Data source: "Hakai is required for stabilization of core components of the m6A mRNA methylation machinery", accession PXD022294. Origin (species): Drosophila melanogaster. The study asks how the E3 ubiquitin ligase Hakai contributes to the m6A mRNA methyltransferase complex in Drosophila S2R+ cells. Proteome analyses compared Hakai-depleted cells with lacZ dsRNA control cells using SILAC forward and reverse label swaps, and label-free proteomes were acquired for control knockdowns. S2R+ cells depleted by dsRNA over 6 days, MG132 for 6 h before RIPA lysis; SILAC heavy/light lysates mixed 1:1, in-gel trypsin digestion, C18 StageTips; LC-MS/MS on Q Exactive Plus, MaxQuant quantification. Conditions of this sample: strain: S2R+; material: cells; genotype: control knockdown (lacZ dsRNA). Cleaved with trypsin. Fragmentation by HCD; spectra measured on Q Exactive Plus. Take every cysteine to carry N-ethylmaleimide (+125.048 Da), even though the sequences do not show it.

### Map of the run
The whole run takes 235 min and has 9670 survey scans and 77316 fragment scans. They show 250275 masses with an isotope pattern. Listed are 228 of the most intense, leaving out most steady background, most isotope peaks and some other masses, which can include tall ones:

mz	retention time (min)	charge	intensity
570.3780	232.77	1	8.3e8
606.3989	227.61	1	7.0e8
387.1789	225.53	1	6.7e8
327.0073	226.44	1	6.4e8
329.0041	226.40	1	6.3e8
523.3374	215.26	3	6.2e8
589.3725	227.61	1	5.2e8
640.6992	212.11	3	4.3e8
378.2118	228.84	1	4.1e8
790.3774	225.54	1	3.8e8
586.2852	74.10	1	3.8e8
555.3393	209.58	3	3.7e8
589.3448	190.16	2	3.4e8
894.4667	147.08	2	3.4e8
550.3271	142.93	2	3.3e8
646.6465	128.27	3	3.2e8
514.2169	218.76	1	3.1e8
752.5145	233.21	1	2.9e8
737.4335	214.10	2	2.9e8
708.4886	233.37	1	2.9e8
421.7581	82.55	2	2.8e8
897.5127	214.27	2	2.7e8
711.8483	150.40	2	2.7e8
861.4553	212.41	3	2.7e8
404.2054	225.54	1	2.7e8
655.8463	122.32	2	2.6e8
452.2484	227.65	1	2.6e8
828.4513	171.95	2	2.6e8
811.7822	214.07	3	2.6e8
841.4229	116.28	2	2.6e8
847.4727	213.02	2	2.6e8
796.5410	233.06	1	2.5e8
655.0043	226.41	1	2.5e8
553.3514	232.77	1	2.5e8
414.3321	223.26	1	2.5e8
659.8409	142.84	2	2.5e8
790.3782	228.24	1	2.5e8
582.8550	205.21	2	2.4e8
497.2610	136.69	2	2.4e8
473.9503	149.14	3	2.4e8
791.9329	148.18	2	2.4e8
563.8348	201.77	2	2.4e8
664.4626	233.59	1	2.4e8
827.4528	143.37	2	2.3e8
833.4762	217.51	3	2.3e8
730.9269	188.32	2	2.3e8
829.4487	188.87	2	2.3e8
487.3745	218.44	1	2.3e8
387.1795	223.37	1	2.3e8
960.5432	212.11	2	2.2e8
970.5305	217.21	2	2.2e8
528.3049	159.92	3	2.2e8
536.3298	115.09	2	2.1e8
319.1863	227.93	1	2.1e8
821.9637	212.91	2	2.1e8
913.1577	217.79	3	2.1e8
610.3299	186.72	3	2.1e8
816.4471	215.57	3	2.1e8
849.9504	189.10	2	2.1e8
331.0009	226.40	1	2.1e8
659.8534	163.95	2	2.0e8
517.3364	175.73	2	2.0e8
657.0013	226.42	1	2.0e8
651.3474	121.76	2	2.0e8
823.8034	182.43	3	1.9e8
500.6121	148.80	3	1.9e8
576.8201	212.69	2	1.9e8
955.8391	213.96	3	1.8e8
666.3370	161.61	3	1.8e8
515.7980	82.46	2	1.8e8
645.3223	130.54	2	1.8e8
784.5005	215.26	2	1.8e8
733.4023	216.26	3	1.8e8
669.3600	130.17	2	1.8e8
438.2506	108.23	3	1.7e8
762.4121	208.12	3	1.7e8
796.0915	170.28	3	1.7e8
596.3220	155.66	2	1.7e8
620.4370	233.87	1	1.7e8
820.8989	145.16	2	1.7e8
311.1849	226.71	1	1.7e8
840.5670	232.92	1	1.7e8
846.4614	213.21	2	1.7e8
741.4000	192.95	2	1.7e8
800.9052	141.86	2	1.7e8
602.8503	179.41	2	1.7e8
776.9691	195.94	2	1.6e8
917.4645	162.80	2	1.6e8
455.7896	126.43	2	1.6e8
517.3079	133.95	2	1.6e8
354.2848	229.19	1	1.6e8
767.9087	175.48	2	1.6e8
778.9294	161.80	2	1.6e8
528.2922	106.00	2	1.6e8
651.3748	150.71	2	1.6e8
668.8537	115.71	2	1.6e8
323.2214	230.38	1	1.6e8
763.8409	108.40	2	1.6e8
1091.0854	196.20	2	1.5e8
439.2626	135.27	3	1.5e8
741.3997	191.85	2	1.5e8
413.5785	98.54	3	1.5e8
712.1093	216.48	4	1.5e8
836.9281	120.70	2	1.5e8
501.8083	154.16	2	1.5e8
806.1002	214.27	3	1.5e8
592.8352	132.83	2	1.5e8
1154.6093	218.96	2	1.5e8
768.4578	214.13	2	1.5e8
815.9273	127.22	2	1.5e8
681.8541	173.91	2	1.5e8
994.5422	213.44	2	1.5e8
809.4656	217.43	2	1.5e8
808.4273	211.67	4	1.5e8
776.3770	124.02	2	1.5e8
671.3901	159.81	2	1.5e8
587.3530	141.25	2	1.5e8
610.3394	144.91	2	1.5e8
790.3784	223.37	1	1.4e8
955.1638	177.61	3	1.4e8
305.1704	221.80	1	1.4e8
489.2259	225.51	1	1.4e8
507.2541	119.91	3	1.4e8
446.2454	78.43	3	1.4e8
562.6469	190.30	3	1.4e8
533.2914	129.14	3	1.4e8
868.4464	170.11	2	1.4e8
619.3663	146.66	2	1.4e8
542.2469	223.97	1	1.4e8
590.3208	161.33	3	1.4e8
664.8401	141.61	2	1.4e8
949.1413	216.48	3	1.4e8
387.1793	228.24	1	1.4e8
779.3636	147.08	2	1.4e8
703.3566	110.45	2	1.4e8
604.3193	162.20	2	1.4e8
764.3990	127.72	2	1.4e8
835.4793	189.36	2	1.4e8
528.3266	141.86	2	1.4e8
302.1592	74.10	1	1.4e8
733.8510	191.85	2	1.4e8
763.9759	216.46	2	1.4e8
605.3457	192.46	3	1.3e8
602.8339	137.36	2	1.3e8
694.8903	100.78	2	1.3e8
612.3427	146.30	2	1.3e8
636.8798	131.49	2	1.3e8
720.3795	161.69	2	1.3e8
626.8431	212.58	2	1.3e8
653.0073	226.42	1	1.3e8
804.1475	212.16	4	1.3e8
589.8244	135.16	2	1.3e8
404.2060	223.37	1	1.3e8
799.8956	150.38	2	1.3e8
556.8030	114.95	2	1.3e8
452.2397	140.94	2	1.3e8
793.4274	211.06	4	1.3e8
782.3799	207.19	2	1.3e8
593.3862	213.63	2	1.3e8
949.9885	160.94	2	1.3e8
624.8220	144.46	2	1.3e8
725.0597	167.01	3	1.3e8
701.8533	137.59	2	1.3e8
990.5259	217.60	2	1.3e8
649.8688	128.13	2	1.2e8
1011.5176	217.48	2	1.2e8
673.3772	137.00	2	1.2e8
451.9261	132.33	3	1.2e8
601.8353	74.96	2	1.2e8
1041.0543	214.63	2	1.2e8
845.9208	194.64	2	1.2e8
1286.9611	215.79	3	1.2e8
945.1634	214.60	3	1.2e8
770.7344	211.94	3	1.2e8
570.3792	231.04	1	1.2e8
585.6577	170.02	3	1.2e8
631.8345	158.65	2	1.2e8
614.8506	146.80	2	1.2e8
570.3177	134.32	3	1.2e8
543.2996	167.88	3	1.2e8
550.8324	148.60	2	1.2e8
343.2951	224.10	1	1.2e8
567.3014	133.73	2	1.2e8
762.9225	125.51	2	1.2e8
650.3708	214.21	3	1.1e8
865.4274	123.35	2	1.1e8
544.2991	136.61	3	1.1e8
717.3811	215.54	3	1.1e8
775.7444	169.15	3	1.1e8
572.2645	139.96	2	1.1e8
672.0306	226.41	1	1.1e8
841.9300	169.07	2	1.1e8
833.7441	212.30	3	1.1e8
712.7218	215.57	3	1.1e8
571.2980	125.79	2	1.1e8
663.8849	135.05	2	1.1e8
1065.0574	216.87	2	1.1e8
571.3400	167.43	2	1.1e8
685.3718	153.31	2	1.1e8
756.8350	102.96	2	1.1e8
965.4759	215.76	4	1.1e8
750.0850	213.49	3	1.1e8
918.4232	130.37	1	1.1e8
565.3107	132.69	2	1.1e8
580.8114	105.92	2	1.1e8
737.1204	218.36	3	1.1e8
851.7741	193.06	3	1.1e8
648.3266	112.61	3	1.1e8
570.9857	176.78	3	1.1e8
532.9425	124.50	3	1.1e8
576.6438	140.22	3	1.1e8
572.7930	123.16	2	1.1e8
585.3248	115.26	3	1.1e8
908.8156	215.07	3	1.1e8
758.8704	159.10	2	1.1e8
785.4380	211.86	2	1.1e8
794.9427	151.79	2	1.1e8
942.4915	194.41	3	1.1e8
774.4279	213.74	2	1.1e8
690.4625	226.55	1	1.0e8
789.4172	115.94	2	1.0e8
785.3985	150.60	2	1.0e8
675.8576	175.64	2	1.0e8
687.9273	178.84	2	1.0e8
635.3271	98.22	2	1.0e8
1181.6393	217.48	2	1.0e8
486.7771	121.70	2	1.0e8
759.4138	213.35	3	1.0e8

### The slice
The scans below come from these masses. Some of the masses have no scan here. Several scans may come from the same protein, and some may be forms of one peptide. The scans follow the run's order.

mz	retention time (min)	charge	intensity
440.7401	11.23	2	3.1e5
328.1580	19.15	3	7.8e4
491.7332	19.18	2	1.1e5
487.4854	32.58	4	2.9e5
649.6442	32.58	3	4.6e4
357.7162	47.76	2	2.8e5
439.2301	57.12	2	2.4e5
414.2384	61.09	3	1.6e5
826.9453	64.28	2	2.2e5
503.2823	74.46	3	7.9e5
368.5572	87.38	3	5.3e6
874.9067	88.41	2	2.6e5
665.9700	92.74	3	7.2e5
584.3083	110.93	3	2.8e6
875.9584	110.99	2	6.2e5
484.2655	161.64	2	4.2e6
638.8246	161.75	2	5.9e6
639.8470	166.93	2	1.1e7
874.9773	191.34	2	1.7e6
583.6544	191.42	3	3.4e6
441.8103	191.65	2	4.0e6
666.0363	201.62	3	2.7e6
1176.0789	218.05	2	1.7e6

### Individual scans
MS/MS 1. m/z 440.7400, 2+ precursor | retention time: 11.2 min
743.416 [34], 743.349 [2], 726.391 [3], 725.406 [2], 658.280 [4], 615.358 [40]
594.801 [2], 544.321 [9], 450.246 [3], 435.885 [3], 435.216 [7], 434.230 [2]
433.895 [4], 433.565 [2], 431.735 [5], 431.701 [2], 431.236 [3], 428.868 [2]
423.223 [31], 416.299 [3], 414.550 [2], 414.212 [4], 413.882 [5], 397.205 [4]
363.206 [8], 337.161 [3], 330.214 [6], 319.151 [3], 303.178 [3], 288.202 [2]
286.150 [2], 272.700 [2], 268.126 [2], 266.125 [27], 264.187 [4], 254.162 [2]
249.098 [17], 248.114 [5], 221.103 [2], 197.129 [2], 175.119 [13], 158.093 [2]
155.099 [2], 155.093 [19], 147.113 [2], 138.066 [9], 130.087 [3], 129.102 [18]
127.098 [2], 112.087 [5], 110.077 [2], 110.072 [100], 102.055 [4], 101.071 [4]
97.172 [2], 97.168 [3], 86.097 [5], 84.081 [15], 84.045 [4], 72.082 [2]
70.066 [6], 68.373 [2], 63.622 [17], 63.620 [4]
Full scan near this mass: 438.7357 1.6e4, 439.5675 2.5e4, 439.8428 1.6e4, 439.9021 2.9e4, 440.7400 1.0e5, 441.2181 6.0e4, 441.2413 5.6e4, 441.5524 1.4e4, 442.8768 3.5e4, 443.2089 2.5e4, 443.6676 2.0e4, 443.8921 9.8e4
Top hit: HQALQQR
ID confidence: 99%
Source protein: Mediator of RNA polymerase II transcription subunit 13 (skd, Q7KTX8)
Fragment matches: y(1)+ = 175.119, y(2)+ = 303.178, y(3)+ = 431.236, y(4)+ = 544.321, y(5)+ = 615.358, y(6)+ = 743.416, b(2)+ = 266.125, b(3)+ = 337.161, b(4)+ = 450.246, y(1)-NH3+ = 158.093, y(2)-NH3+ = 286.150, y(3)-NH3+ = 414.212, y(6)-NH3+ = 726.391, b(2)-H2O+ = 248.114, b(2)-NH3+ = 249.098, b(3)-H2O+ = 319.151, precursor-H2O++ = 431.735, imm(Q-NH3) = 84.045, imm(L/I) = 86.097, imm(Q) = 101.071, imm(H) = 110.072, imm(R-NH3) = 112.087

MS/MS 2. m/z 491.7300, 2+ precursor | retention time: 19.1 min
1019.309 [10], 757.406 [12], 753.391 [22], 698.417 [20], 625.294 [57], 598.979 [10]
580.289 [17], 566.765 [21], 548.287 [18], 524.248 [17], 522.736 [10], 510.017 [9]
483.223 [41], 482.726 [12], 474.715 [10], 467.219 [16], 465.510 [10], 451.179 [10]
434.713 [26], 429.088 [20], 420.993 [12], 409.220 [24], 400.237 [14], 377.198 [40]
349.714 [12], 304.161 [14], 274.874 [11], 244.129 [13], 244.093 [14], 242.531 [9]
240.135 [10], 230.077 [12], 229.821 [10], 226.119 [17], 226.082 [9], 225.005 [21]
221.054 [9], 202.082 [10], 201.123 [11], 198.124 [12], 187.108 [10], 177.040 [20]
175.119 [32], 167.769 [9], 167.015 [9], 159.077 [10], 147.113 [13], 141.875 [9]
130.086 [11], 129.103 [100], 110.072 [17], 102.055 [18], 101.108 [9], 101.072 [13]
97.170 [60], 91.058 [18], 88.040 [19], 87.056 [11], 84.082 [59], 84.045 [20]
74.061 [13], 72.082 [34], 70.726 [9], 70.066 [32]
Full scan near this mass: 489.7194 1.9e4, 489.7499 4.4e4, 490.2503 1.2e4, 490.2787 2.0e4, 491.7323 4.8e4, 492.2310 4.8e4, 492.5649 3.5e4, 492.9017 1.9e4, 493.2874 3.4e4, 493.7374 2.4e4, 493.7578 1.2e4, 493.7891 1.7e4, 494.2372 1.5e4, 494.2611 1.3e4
Top hit: NDKTDFSR
ID confidence: 85%
Not ruled out: none of these [15%]
Source protein: Mediator of RNA polymerase II transcription subunit 13 (skd, Q7KTX8)
Fragment matches: y(1)+ = 175.119, y(3)+ = 409.220, y(4)+ = 524.248, y(5)+ = 625.294, y(6)+ = 753.391, y(6)++ = 377.198, y(7)++ = 434.713, b(2)+ = 230.077, a(1)+ = 87.056, a(2)+ = 202.082, precursor-H2O++ = 482.726, precursor-NH3++ = 483.223, TDFS internal = 451.179, imm(T) = 74.061, imm(K-NH3) = 84.082, imm(D) = 88.040, imm(K) = 101.108

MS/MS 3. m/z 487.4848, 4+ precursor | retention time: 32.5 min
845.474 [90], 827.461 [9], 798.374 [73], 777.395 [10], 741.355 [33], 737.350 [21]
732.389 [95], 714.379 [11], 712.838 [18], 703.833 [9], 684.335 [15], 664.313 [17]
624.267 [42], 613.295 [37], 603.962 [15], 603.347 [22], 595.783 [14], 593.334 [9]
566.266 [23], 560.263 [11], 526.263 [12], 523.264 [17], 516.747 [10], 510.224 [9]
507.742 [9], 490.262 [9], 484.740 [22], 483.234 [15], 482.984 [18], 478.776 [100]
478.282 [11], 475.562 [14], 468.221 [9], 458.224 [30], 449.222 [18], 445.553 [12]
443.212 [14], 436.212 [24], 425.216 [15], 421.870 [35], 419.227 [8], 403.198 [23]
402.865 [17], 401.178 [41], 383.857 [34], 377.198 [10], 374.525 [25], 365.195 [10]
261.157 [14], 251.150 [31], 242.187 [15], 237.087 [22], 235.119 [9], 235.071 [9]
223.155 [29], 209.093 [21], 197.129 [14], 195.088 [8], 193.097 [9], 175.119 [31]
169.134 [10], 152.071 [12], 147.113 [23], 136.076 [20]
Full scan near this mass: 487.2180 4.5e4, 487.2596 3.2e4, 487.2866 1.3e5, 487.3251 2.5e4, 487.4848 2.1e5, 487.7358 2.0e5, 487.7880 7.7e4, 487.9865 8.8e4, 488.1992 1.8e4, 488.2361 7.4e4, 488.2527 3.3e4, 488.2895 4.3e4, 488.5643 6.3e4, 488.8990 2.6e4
Top hit: HLGNTPHGTPHGGASTYSR
ID confidence: 99%
Source protein: Mediator of RNA polymerase II transcription subunit 13 (skd, Q7KTX8)
Fragment matches: y(1)+ = 175.119, y(3)+ = 425.216, y(4)+ = 526.263, y(5)+ = 613.295, y(6)+ = 684.335, y(7)+ = 741.355, y(8)+ = 798.374, y(9)++ = 468.221, y(10)++ = 516.747, y(12)++ = 595.783, y(13)++ = 664.313, y(13)+++ = 443.212, y(14)++ = 712.838, y(14)+++ = 475.562, y(17)+++ = 566.266, y(18)+++ = 603.962, b(2)+ = 251.150, b(5)+ = 523.264, b(9)++ = 458.224, b(11)+++ = 383.857, b(12)+++ = 402.865, b(13)+++ = 421.870, b(14)+++ = 445.553, y(10)-H2O++ = 507.742, y(14)-H2O++ = 703.833, b(9)-H2O++ = 449.222, a(2)+ = 223.155, precursor-H2O++++ = 482.984, precursor-NH3++++ = 483.234, HG internal = 195.088, PH internal = 235.119, imm(Y) = 136.076, b(12)+++ M+1 = 403.198

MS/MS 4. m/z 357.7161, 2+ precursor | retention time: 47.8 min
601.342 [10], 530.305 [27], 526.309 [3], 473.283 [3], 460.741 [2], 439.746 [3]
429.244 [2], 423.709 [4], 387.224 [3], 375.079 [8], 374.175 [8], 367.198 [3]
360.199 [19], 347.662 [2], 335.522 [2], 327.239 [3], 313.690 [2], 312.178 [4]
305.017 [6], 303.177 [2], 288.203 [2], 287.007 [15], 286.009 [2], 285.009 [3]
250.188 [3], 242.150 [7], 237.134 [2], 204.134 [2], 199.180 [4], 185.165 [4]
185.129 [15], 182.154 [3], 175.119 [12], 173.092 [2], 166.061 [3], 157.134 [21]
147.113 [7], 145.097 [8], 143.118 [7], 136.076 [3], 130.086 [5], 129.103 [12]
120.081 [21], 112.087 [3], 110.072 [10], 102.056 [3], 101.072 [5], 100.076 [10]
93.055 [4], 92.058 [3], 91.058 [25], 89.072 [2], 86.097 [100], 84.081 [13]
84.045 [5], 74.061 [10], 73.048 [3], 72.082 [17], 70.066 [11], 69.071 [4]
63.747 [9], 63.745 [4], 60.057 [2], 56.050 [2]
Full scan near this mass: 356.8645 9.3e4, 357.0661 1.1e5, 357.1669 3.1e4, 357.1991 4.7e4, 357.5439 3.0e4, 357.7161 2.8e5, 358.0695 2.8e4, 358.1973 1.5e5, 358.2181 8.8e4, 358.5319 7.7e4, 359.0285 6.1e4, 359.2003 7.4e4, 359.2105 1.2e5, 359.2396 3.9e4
Top hit: LAGIGAGR
ID confidence: 95%
Source protein: Mediator of RNA polymerase II transcription subunit 13 (skd, Q7KTX8)
Fragment matches: y(1)+ = 175.119, y(3)+ = 303.177, y(4)+ = 360.199, y(5)+ = 473.283, y(6)+ = 530.305, y(7)+ = 601.342, b(2)+ = 185.129, b(3)+ = 242.150, a(2)+ = 157.134, imm(L/I) = 86.097, imm(R-NH3) = 112.087

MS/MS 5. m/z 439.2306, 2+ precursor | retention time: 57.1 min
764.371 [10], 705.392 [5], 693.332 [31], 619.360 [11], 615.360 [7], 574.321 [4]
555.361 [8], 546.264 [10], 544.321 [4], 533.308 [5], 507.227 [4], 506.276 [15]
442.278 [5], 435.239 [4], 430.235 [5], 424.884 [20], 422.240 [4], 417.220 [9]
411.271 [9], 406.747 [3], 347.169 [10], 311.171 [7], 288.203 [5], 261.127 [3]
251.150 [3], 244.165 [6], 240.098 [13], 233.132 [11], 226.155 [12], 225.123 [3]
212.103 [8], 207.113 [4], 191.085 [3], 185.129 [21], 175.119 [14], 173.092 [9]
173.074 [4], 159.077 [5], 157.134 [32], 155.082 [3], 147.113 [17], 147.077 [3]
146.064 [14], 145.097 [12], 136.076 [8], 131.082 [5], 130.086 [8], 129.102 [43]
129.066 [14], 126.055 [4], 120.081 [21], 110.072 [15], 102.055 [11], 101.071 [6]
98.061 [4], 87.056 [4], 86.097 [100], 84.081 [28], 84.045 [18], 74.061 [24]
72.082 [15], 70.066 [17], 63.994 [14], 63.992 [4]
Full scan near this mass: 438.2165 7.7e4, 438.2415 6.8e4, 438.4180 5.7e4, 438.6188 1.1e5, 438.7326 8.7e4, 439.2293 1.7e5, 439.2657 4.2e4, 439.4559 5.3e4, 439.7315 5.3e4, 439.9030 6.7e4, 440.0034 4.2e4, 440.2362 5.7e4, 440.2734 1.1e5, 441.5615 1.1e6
Top hit: LAFENQR
ID confidence: 98%
Source protein: Mediator of RNA polymerase II transcription subunit 13 (skd, Q7KTX8)
Fragment matches: y(1)+ = 175.119, y(3)+ = 417.220, y(4)+ = 546.264, y(5)+ = 693.332, y(5)++ = 347.169, y(6)+ = 764.371, b(2)+ = 185.129, a(2)+ = 157.134, imm(E-H2O) = 84.045, imm(L/I) = 86.097, imm(N) = 87.056, imm(Q) = 101.071, imm(E) = 102.055, imm(F) = 120.081

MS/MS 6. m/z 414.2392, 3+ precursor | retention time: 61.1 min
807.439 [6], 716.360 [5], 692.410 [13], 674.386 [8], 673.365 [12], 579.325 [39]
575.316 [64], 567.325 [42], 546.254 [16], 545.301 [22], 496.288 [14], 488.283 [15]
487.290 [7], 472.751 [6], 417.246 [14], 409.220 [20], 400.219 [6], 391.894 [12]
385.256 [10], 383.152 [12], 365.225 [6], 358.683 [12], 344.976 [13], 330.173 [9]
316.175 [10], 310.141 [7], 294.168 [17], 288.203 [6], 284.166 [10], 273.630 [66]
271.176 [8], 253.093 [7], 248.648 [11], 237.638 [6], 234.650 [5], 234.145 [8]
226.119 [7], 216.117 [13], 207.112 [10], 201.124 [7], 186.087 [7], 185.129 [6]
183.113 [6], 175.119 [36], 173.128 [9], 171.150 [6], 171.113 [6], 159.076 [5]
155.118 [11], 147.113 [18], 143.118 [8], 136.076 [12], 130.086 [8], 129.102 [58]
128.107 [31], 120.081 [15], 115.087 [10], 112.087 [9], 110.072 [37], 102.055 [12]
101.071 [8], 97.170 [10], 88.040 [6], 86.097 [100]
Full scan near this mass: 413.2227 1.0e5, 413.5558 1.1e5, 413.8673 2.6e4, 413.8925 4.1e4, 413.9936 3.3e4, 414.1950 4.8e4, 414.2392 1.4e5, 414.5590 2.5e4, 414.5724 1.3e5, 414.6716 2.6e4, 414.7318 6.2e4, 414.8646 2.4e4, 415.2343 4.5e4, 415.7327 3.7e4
Top hit: KAAPQAVSALER
ID confidence: 99%
Source protein: Mediator of RNA polymerase II transcription subunit 13 (skd, Q7KTX8)
Fragment matches: y(1)+ = 175.119, y(3)+ = 417.246, y(4)+ = 488.283, y(5)+ = 575.316, y(6)+ = 674.386, b(3)+ = 271.176, b(5)+ = 496.288, b(5)++ = 248.648, b(6)+ = 567.325, b(6)++ = 284.166, y(3)-NH3+ = 400.219, b(2)-NH3+ = 183.113, b(9)-NH3+ = 807.439, imm(L/I) = 86.097, imm(Q) = 101.071, imm(E) = 102.055, imm(R-NH3) = 112.087
Likely also present: RHHDIGISFR [z=3] - b(2)+ = 294.168, y(3)+ = 409.220, b(4)+ = 546.254, y(5)+ = 579.325, y(6)+ = 692.410, b(6)+ = 716.360

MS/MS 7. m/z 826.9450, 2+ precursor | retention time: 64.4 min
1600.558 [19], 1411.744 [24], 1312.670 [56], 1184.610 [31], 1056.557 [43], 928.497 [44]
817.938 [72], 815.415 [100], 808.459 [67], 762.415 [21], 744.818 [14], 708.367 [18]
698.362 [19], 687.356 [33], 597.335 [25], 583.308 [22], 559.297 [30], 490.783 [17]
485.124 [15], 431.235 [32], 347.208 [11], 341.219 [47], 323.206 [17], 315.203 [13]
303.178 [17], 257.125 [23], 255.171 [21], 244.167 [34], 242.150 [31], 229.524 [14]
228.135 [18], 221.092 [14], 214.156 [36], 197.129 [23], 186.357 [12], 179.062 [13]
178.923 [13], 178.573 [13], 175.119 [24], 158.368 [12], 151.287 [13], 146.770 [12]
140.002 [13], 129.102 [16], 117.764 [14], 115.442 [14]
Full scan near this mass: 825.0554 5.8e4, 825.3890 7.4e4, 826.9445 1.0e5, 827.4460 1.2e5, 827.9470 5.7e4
Top hit: QLVQQQIQQQQQR
ID confidence: 99%
Source protein: Mediator of RNA polymerase II transcription subunit 13 (skd, Q7KTX8)
Fragment matches: y(1)+ = 175.119, y(2)+ = 303.178, y(3)+ = 431.235, y(4)+ = 559.297, y(5)+ = 687.356, y(6)+ = 815.415, y(7)+ = 928.497, y(8)+ = 1056.557, y(9)+ = 1184.610, y(10)+ = 1312.670, y(11)+ = 1411.744, b(2)+ = 242.150, b(3)+ = 341.219, b(5)+ = 597.335, b(3)-H2O+ = 323.206, b(6)-NH3+ = 708.367, a(2)+ = 214.156, precursor-H2O++ = 817.938, VQ internal = 228.135, QQ internal = 257.125

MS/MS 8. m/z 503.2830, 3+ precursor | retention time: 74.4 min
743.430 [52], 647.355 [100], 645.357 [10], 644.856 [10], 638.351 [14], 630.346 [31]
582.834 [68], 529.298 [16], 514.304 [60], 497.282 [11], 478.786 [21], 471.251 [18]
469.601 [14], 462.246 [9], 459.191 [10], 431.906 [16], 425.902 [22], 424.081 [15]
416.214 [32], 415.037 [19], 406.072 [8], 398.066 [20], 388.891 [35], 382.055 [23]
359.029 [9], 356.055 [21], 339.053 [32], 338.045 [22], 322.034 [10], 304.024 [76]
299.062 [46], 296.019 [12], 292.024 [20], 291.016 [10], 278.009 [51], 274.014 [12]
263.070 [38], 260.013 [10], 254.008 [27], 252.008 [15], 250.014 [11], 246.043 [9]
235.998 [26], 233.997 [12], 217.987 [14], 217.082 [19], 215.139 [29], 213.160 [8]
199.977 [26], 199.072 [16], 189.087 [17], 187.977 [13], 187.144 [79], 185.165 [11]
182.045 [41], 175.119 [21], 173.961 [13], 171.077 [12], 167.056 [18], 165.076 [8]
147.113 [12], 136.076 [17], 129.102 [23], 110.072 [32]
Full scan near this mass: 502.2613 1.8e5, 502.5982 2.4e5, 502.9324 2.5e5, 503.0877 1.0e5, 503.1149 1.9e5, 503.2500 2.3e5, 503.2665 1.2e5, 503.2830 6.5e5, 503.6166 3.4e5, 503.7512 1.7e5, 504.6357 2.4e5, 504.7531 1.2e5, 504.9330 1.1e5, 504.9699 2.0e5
Top hit: TLEHAALAEQIRR
ID confidence: 90%
Source protein: Mediator of RNA polymerase II transcription subunit 13 (skd, Q7KTX8)
Fragment matches: y(1)+ = 175.119, y(8)++ = 478.786, y(9)++ = 514.304, y(10)++ = 582.834, y(10)+++ = 388.891, y(11)++ = 647.355, y(11)+++ = 431.906, y(12)+++ = 469.601, b(2)+ = 215.139, y(11)-H2O++ = 638.351, a(2)+ = 187.144, precursor-H2O+++ = 497.282, imm(H) = 110.072

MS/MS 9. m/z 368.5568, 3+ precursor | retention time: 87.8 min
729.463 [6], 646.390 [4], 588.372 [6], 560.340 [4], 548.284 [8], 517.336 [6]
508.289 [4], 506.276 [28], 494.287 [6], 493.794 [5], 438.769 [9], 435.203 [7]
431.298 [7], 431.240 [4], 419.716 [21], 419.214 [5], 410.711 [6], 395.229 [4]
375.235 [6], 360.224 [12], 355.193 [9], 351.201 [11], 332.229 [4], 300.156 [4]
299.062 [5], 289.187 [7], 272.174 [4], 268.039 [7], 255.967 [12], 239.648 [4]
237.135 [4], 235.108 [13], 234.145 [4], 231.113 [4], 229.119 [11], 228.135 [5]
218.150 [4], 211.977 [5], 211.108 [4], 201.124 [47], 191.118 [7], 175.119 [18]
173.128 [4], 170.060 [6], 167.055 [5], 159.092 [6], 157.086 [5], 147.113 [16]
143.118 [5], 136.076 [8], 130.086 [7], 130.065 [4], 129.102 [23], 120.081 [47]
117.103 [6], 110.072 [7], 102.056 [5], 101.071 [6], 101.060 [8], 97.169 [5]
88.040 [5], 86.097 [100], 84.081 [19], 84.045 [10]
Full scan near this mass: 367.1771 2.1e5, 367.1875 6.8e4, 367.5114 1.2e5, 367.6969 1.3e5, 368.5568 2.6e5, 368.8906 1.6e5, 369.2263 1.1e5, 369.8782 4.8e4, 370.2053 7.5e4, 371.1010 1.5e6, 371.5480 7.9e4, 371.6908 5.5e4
Top hit: VHPPLSLAAAK
ID confidence: 95%
Source protein: Mediator of RNA polymerase II transcription subunit 13 (skd, Q7KTX8)
Fragment matches: y(1)+ = 147.113, y(2)+ = 218.150, y(3)+ = 289.187, y(4)+ = 360.224, y(6)+ = 560.340, b(2)+ = 237.135, b(4)+ = 431.240, y(1)-H2O+ = 129.102, y(1)-NH3+ = 130.086, y(2)-NH3+ = 201.124, y(10)-H2O++ = 493.794, y(10)-NH3++ = 494.287, PPLS internal = 395.229, imm(K-NH3) = 84.081, imm(L/I) = 86.097, imm(H) = 110.072

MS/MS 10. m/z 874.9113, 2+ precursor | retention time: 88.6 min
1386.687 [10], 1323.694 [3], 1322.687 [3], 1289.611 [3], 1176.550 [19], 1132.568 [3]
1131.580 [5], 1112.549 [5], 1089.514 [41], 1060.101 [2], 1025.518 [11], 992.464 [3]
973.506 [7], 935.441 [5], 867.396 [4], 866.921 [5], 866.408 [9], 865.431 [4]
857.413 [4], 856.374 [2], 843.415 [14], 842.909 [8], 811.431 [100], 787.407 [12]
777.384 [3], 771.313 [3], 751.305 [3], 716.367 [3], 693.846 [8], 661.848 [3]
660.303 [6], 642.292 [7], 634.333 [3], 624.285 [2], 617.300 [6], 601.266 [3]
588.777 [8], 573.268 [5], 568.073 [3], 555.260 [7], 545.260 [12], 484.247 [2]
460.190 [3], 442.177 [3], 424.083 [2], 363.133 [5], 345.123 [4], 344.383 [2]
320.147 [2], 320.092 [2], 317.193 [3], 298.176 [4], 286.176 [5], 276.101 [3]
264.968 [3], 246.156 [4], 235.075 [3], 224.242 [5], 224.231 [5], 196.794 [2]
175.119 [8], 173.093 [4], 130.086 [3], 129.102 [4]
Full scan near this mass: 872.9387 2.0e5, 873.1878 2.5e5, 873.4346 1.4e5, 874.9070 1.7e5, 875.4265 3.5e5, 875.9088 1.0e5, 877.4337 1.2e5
Top hit: AGM[Oxidation]SPISPGPGM[Oxidation]GPYAAR
ID confidence: 99%
Source protein: Mediator of RNA polymerase II transcription subunit 13 (skd, Q7KTX8)
Fragment matches: y(1)+ = 175.119, y(2)+ = 246.156, y(3)+ = 317.193, y(6)+ = 634.333, y(9)+ = 935.441, y(10)+ = 992.464, y(11)+ = 1089.514, y(11)++ = 545.260, y(12)+ = 1176.550, y(12)++ = 588.777, y(14)+ = 1386.687, y(14)++ = 693.846, b(3)+ = 276.101, b(4)+ = 363.133, b(5)+ = 460.190, b(6)+ = 573.268, b(7)+ = 660.303, y(6)-NH3+ = 617.300, y(11)-CH4SO+ = 1025.518, y(12)-CH4SO+ = 1112.549, y(14)-CH4SO+ = 1322.687, y(14)-CH4SO++ = 661.848, b(4)-H2O+ = 345.123, b(5)-H2O+ = 442.177, b(6)-H2O+ = 555.260, b(7)-H2O+ = 642.292, precursor-CH4SO++ = 842.909, M[Oxidation]S internal = 235.075, SPI internal = 298.176, precursor-CH4SO++ M+1 = 843.415, y(14)-CH4SO+ M+1 = 1323.694

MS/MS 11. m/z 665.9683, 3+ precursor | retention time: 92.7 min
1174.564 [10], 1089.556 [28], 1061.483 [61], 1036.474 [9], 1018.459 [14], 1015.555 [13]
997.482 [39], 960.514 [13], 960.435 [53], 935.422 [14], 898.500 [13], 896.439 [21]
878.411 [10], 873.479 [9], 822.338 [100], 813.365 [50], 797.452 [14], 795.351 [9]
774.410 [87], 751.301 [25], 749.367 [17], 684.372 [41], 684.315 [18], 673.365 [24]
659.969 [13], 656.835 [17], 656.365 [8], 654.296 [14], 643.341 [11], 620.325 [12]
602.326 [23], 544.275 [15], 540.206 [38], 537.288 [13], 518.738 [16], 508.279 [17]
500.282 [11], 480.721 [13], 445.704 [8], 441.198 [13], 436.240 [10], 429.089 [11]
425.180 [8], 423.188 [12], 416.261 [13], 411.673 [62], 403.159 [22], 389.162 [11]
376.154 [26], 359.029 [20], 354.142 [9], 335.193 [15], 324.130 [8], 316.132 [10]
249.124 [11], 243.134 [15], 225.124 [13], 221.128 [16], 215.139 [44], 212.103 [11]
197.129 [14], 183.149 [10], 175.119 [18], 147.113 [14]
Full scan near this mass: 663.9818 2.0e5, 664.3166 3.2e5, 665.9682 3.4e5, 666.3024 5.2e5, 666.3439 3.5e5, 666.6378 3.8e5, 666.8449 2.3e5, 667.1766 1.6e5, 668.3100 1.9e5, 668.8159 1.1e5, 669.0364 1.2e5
Top hit: TDHADPNALTFEM[Oxidation]TTSTK
ID confidence: 99%
Source protein: Mediator of RNA polymerase II transcription subunit 13 (skd, Q7KTX8)
Fragment matches: y(1)+ = 147.113, y(3)+ = 335.193, y(4)+ = 436.240, y(5)+ = 537.288, y(7)+ = 813.365, y(8)+ = 960.435, y(8)++ = 480.721, y(9)+ = 1061.483, y(10)+ = 1174.564, b(3)+ = 354.142, b(4)+ = 425.180, b(5)+ = 540.206, b(7)+ = 751.301, b(7)++ = 376.154, b(8)+ = 822.338, b(8)++ = 411.673, b(9)+ = 935.422, b(10)+ = 1036.474, b(10)++ = 518.738, y(6)-CH4SO+ = 620.325, y(7)-CH4SO+ = 749.367, y(7)-H2O+ = 795.351, y(8)-CH4SO+ = 896.439, y(9)-CH4SO+ = 997.482, b(8)-NH3++ = 403.159, b(10)-H2O+ = 1018.459, precursor-H2O+++ = 659.969, LT-H2O internal = 197.129, PN internal = 212.103, LT internal = 215.139, TF-CO internal = 221.128, TF internal = 249.124, DHA internal = 324.130
Likely also present: EIESVTAADIQR [z=2] - y(1)+ = 175.119, b(2)+ = 243.134, y(3)+ = 416.261, y(5)+ = 602.326, y(6)+ = 673.365, y(7)+ = 774.410, y(8)+ = 873.479, y(9)+ = 960.514, y(10)+ = 1089.556

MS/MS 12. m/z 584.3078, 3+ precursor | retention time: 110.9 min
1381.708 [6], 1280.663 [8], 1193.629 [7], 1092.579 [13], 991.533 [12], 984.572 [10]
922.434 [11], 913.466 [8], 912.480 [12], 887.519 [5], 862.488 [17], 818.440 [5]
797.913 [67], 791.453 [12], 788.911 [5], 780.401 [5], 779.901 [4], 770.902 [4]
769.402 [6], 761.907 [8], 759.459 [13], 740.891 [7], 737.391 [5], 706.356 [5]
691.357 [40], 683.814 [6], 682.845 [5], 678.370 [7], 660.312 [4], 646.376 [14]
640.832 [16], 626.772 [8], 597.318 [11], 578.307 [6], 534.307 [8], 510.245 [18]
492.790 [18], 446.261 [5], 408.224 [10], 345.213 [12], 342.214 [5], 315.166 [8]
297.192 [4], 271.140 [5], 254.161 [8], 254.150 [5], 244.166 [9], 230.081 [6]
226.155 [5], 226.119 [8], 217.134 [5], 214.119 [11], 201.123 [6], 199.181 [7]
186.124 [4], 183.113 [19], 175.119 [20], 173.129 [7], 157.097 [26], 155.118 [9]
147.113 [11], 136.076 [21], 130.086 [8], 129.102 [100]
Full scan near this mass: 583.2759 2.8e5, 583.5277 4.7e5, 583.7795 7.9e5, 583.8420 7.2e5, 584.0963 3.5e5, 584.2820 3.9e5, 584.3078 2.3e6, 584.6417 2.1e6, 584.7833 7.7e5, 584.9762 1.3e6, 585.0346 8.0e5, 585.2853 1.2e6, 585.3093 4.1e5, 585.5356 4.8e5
Top hit: GVGGVTSTTEALNNFKR
ID confidence: 99%
Source protein: Mediator of RNA polymerase II transcription subunit 13 (skd, Q7KTX8)
Fragment matches: y(1)+ = 175.119, y(5)+ = 678.370, y(6)+ = 791.453, y(7)+ = 862.488, y(8)+ = 991.533, y(9)+ = 1092.579, y(10)+ = 1193.629, y(10)++ = 597.318, y(11)+ = 1280.663, y(11)++ = 640.832, y(12)+ = 1381.708, y(12)++ = 691.357, y(13)++ = 740.891, y(14)++ = 769.402, y(15)++ = 797.913, b(2)+ = 157.097, b(3)+ = 214.119, b(4)+ = 271.140, y(3)-NH3++ = 217.134, y(12)-NH3++ = 682.845, b(16)-H2O++ = 779.901, a(2)+ = 129.102, a(3)+ = 186.124, precursor-H2O+++ = 578.307, VT-CO internal = 173.129, VT-H2O internal = 183.113, VT internal = 201.123, GGVT internal = 315.166, b(16)-H2O++ M+1 = 780.401

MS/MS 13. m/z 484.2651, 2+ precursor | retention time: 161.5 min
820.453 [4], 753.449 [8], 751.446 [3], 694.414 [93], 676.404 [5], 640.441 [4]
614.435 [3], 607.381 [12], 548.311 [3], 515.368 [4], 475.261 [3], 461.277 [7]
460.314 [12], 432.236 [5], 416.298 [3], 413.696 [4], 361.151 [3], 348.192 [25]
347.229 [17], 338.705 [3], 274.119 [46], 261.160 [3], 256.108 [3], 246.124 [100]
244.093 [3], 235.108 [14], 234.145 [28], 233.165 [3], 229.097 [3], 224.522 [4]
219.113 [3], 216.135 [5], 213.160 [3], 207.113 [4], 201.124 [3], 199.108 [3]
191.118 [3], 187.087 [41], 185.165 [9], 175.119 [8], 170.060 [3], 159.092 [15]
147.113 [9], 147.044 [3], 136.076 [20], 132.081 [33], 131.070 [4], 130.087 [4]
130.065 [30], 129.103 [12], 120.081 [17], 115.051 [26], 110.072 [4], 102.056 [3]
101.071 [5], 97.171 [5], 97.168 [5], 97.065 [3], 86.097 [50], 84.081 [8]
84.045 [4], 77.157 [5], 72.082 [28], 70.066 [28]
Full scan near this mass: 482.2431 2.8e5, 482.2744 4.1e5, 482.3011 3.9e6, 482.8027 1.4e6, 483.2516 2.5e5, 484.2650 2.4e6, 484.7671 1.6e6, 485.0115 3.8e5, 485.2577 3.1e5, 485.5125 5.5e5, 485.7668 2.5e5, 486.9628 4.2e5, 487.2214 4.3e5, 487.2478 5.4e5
Top hit: SWSFLLSK
ID confidence: 99%
Source protein: Mediator of RNA polymerase II transcription subunit 13 (skd, Q7KTX8)
Fragment matches: y(1)+ = 147.113, y(2)+ = 234.145, y(3)+ = 347.229, y(4)+ = 460.314, y(5)+ = 607.381, y(6)+ = 694.414, b(2)+ = 274.119, b(3)+ = 361.151, y(1)-H2O+ = 129.103, y(1)-NH3+ = 130.087, y(2)-H2O+ = 216.135, y(6)-H2O+ = 676.404, y(6)-H2O++ = 338.705, y(7)-NH3++ = 432.236, b(2)-H2O+ = 256.108, a(2)+ = 246.124, precursor-H2O++ = 475.261, LS internal = 201.124, SF-CO internal = 207.113, FL-CO internal = 233.165, SF internal = 235.108, FL internal = 261.160, SFL internal = 348.192, SFLL internal = 461.277, imm(K-NH3) = 84.081, imm(L/I) = 86.097, imm(F) = 120.081, imm(W) = 159.092

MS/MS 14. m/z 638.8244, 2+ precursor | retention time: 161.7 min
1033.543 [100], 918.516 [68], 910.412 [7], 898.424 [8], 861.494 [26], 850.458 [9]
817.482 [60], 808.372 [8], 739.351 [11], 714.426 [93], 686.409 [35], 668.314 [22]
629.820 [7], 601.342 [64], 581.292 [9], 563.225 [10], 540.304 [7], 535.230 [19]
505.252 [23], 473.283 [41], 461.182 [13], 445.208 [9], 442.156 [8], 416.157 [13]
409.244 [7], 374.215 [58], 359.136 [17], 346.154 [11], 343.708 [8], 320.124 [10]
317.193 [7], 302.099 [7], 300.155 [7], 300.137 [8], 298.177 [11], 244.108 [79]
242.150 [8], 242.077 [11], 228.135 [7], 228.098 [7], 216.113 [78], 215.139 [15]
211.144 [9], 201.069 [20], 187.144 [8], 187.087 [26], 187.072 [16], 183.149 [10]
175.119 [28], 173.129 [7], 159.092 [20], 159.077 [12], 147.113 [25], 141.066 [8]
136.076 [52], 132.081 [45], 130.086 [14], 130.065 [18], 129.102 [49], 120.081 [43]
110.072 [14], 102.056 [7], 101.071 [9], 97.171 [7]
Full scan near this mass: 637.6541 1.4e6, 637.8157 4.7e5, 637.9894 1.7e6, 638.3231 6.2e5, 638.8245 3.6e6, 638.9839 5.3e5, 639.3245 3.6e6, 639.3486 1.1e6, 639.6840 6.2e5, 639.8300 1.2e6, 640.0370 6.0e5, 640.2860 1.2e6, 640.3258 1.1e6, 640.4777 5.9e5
Top hit: GWDGFLQVGAAR
ID confidence: 99%
Source protein: Mediator of RNA polymerase II transcription subunit 13 (skd, Q7KTX8)
Fragment matches: y(1)+ = 175.119, y(3)+ = 317.193, y(4)+ = 374.215, y(5)+ = 473.283, y(6)+ = 601.342, y(7)+ = 714.426, y(8)+ = 861.494, y(9)+ = 918.516, y(10)+ = 1033.543, b(2)+ = 244.108, b(3)+ = 359.136, b(4)+ = 416.157, b(5)+ = 563.225, a(2)+ = 216.113, a(5)+ = 535.230, precursor-H2O++ = 629.820, QV internal = 228.135, LQ internal = 242.150, DGF internal = 320.124, imm(Q) = 101.071, imm(F) = 120.081, imm(W) = 159.092

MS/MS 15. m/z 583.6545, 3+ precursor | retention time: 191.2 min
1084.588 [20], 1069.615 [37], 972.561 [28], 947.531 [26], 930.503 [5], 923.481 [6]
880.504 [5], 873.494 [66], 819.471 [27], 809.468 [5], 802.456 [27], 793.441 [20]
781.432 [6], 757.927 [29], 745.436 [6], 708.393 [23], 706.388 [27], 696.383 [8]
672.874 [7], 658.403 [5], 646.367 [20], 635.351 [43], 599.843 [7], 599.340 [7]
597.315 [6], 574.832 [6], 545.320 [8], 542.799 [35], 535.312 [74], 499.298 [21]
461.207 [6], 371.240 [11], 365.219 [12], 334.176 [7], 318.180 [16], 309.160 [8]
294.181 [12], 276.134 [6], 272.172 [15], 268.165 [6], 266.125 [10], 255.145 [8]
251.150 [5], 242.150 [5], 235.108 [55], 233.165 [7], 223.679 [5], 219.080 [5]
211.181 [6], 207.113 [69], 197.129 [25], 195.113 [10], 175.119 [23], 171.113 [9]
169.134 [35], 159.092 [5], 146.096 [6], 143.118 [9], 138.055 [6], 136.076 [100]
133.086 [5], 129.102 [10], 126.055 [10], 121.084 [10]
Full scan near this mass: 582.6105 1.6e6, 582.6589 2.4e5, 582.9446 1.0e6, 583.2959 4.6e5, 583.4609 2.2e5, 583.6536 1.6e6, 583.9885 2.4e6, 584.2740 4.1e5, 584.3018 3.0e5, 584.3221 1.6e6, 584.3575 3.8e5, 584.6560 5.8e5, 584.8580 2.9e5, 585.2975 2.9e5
Top hit: YAVAFIHQLAPYLSR
ID confidence: 99%
Source protein: Mediator of RNA polymerase II transcription subunit 13 (skd, Q7KTX8)
Fragment matches: y(1)+ = 175.119, y(5)+ = 635.351, y(5)++ = 318.180, y(6)+ = 706.388, y(7)+ = 819.471, y(8)+ = 947.531, y(9)+ = 1084.588, y(9)++ = 542.799, y(10)++ = 599.340, y(11)++ = 672.874, y(12)++ = 708.393, y(13)++ = 757.927, y(14)++ = 793.441, b(2)+ = 235.108, b(3)+ = 334.176, y(8)-NH3+ = 930.503, a(2)+ = 207.113, AV-CO internal = 143.118, AV internal = 171.113, QL internal = 242.150, IH internal = 251.150, HQ internal = 266.125, imm(Y) = 136.076, y(10)++ M+1 = 599.843
Likely also present: AM[Oxidation]LEYAEEFFQVPR [z=3] - b(2)+ = 219.080, y(2)+ = 272.172, y(3)+ = 371.240, b(4)+ = 461.207, y(4)+ = 499.298, y(5)+ = 646.367

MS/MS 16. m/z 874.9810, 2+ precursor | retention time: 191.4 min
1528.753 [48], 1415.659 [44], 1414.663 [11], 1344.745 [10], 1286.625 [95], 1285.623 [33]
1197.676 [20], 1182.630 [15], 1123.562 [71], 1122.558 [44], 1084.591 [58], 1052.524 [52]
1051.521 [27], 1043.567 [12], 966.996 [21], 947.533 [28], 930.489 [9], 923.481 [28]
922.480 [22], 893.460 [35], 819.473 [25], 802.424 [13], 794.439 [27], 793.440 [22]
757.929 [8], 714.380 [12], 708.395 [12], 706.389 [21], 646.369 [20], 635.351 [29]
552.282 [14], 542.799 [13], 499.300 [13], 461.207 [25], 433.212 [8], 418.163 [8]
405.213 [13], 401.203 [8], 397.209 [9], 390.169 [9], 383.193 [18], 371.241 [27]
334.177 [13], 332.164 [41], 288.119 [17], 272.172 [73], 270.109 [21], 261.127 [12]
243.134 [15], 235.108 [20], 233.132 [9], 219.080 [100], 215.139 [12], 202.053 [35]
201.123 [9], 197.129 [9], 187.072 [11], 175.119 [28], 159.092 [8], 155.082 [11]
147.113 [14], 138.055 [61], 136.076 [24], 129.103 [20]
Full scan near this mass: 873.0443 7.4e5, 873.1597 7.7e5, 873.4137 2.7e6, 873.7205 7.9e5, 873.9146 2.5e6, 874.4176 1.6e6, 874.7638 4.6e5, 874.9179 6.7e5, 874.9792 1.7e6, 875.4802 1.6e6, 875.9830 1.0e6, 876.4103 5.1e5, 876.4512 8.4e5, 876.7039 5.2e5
The same neutral mass as scan 15, at another charge and at about the same time. Shared peaks include scan 15's y(6)+, y(7)+, y(8)+, y(9)+, y(9)++, y(12)++, y(13)++ and y(14)++.
Top hit: YAVAFIHQLAPYLSR
ID confidence: 99%
Source protein: Mediator of RNA polymerase II transcription subunit 13 (skd, Q7KTX8)
Fragment matches: y(1)+ = 175.119, y(5)+ = 635.351, y(6)+ = 706.389, y(7)+ = 819.473, y(8)+ = 947.533, y(9)+ = 1084.591, y(9)++ = 542.799, y(10)+ = 1197.676, y(11)+ = 1344.745, y(12)++ = 708.395, y(13)++ = 757.929, y(14)++ = 793.440, b(2)+ = 235.108, b(3)+ = 334.177, b(4)+ = 405.213, b(5)+ = 552.282, b(7)+ = 802.424, b(8)+ = 930.489, b(9)+ = 1043.567, imm(Y) = 136.076
Likely also present: AM[Oxidation]LEYAEEFFQVPR [z=2] - b(2)+ = 219.080, y(2)+ = 272.172, b(3)+ = 332.164, y(3)+ = 371.241, b(4)+ = 461.207, y(4)+ = 499.300, y(5)+ = 646.369, y(7)+ = 922.480, y(8)+ = 1051.521, y(9)+ = 1122.558, y(10)+ = 1285.623, y(11)+ = 1414.663

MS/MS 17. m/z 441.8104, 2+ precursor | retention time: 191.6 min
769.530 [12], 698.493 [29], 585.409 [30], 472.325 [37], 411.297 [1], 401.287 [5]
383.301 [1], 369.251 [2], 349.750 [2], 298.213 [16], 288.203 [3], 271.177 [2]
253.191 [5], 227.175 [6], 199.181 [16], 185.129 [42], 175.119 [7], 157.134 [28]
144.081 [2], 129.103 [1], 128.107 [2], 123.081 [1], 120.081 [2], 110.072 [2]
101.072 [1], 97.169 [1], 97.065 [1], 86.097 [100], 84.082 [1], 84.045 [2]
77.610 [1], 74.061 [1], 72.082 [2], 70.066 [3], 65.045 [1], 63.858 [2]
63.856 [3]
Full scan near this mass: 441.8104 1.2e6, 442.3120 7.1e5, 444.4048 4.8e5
Top hit: LALIALLR
ID confidence: 99%
Source protein: Mediator of RNA polymerase II transcription subunit 13 (skd, Q7KTX8)
Fragment matches: y(1)+ = 175.119, y(2)+ = 288.203, y(3)+ = 401.287, y(4)+ = 472.325, y(5)+ = 585.409, y(6)+ = 698.493, y(6)++ = 349.750, y(7)+ = 769.530, b(2)+ = 185.129, b(3)+ = 298.213, b(4)+ = 411.297, y(2)-NH3+ = 271.177, a(2)+ = 157.134, a(4)+ = 383.301, LI-CO internal = 199.181, LI internal = 227.175, ALIA internal = 369.251, imm(L/I) = 86.097

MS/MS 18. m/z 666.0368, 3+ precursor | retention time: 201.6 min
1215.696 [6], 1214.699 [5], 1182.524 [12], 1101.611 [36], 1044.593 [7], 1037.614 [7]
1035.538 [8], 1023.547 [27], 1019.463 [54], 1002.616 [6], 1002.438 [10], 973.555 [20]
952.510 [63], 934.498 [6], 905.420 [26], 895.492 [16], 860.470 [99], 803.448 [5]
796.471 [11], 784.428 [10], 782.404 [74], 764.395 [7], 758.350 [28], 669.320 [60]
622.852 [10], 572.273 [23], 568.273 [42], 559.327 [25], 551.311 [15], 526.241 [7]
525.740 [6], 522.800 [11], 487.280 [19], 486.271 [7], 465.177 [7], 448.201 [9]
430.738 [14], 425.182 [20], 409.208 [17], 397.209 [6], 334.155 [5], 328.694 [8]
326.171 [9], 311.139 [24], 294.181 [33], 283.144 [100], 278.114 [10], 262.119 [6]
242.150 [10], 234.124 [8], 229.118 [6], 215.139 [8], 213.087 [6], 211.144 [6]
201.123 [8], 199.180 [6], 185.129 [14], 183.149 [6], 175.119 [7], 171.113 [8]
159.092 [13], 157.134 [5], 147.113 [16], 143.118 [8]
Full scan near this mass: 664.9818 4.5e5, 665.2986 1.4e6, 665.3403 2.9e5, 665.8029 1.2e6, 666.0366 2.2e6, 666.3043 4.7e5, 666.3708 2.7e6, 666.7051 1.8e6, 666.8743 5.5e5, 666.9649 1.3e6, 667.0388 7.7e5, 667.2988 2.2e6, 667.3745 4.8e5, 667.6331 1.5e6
Top hit: KVM[Oxidation]LAPFGIAGILTGNSYK
ID confidence: 99%
Source protein: Mediator of RNA polymerase II transcription subunit 13 (skd, Q7KTX8)
Fragment matches: y(1)+ = 147.113, y(3)+ = 397.209, y(5)+ = 568.273, y(6)+ = 669.320, y(7)+ = 782.404, y(8)+ = 895.492, y(9)+ = 952.510, y(10)+ = 1023.547, y(18)++ = 934.498, b(5)+ = 559.327, b(6)++ = 328.694, b(7)+ = 803.448, b(8)+ = 860.470, b(8)++ = 430.738, b(9)+ = 973.555, b(9)++ = 487.280, b(10)+ = 1044.593, b(10)++ = 522.800, b(11)+ = 1101.611, b(11)++ = 551.311, b(12)+ = 1214.699, y(7)-H2O+ = 764.395, b(2)-NH3+ = 211.144, b(8)-CH4SO+ = 796.471, b(11)-CH4SO+ = 1037.614, GI-CO internal = 143.118, LA-CO internal = 157.134, GI internal = 171.113, LA internal = 185.129, LT internal = 215.139, GIA internal = 242.150, PFGIA internal = 486.271, b(12)+ M+1 = 1215.696

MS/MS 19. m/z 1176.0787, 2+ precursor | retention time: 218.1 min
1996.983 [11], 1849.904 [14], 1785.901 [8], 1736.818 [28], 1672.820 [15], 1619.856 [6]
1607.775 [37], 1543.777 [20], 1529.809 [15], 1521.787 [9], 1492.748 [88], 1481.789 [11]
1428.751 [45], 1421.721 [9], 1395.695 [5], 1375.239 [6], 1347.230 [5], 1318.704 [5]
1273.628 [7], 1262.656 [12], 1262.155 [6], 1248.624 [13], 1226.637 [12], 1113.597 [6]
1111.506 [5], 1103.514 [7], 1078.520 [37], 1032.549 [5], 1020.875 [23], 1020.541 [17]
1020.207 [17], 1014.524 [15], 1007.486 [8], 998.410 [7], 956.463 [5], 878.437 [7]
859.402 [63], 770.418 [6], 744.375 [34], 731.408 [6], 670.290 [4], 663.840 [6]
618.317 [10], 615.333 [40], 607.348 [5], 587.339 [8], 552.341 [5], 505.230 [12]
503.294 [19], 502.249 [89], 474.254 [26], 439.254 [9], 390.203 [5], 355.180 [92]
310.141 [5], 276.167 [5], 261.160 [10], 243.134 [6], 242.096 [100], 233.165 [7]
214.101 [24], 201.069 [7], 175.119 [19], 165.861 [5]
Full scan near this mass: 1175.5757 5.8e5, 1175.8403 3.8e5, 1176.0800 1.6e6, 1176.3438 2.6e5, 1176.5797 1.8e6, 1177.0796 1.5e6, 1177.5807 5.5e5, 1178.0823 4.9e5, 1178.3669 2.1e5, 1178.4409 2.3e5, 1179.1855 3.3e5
Top hit: unknown

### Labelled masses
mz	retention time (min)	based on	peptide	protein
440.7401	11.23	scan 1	HQALQQR	skd
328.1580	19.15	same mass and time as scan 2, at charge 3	NDKTDFSR	skd
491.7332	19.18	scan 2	NDKTDFSR	skd
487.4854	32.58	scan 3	HLGNTPHGTPHGGASTYSR	skd
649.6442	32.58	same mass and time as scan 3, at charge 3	HLGNTPHGTPHGGASTYSR	skd
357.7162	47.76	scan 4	LAGIGAGR	skd
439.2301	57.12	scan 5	LAFENQR	skd
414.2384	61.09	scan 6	KAAPQAVSALER	skd
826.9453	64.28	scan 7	QLVQQQIQQQQQR	skd
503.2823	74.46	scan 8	TLEHAALAEQIRR	skd
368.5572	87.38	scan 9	VHPPLSLAAAK	skd
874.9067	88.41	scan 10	AGM[Oxidation]SPISPGPGM[Oxidation]GPYAAR	skd
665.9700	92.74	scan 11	TDHADPNALTFEM[Oxidation]TTSTK	skd
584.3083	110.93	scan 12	GVGGVTSTTEALNNFKR	skd
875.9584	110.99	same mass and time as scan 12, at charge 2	GVGGVTSTTEALNNFKR	skd
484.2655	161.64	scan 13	SWSFLLSK	skd
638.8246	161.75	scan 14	GWDGFLQVGAAR	skd
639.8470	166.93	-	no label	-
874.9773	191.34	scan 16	YAVAFIHQLAPYLSR	skd
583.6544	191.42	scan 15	YAVAFIHQLAPYLSR	skd
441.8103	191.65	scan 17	LALIALLR	skd
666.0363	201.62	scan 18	KVM[Oxidation]LAPFGIAGILTGNSYK	skd
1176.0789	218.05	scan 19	no label	-

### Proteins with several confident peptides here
- Scans 1, 2, 3, 4, 5, 6, 7, 8, 9, 10, 11, 12, 13, 14, 15, 16, 17 and 18: 17 peptides of Mediator of RNA polymerase II transcription subunit 13 (skd, Q7KTX8). These scans cover residues 75-103, 284-302, 438-449, 535-547, 567-585, 771-787, 1211-1217, 1311-1328, 1721-1727, 1762-1769, 1924-1935, 1953-1980, 2103-2110, 2217-2224 and 2325-2332 of its 2618 residues.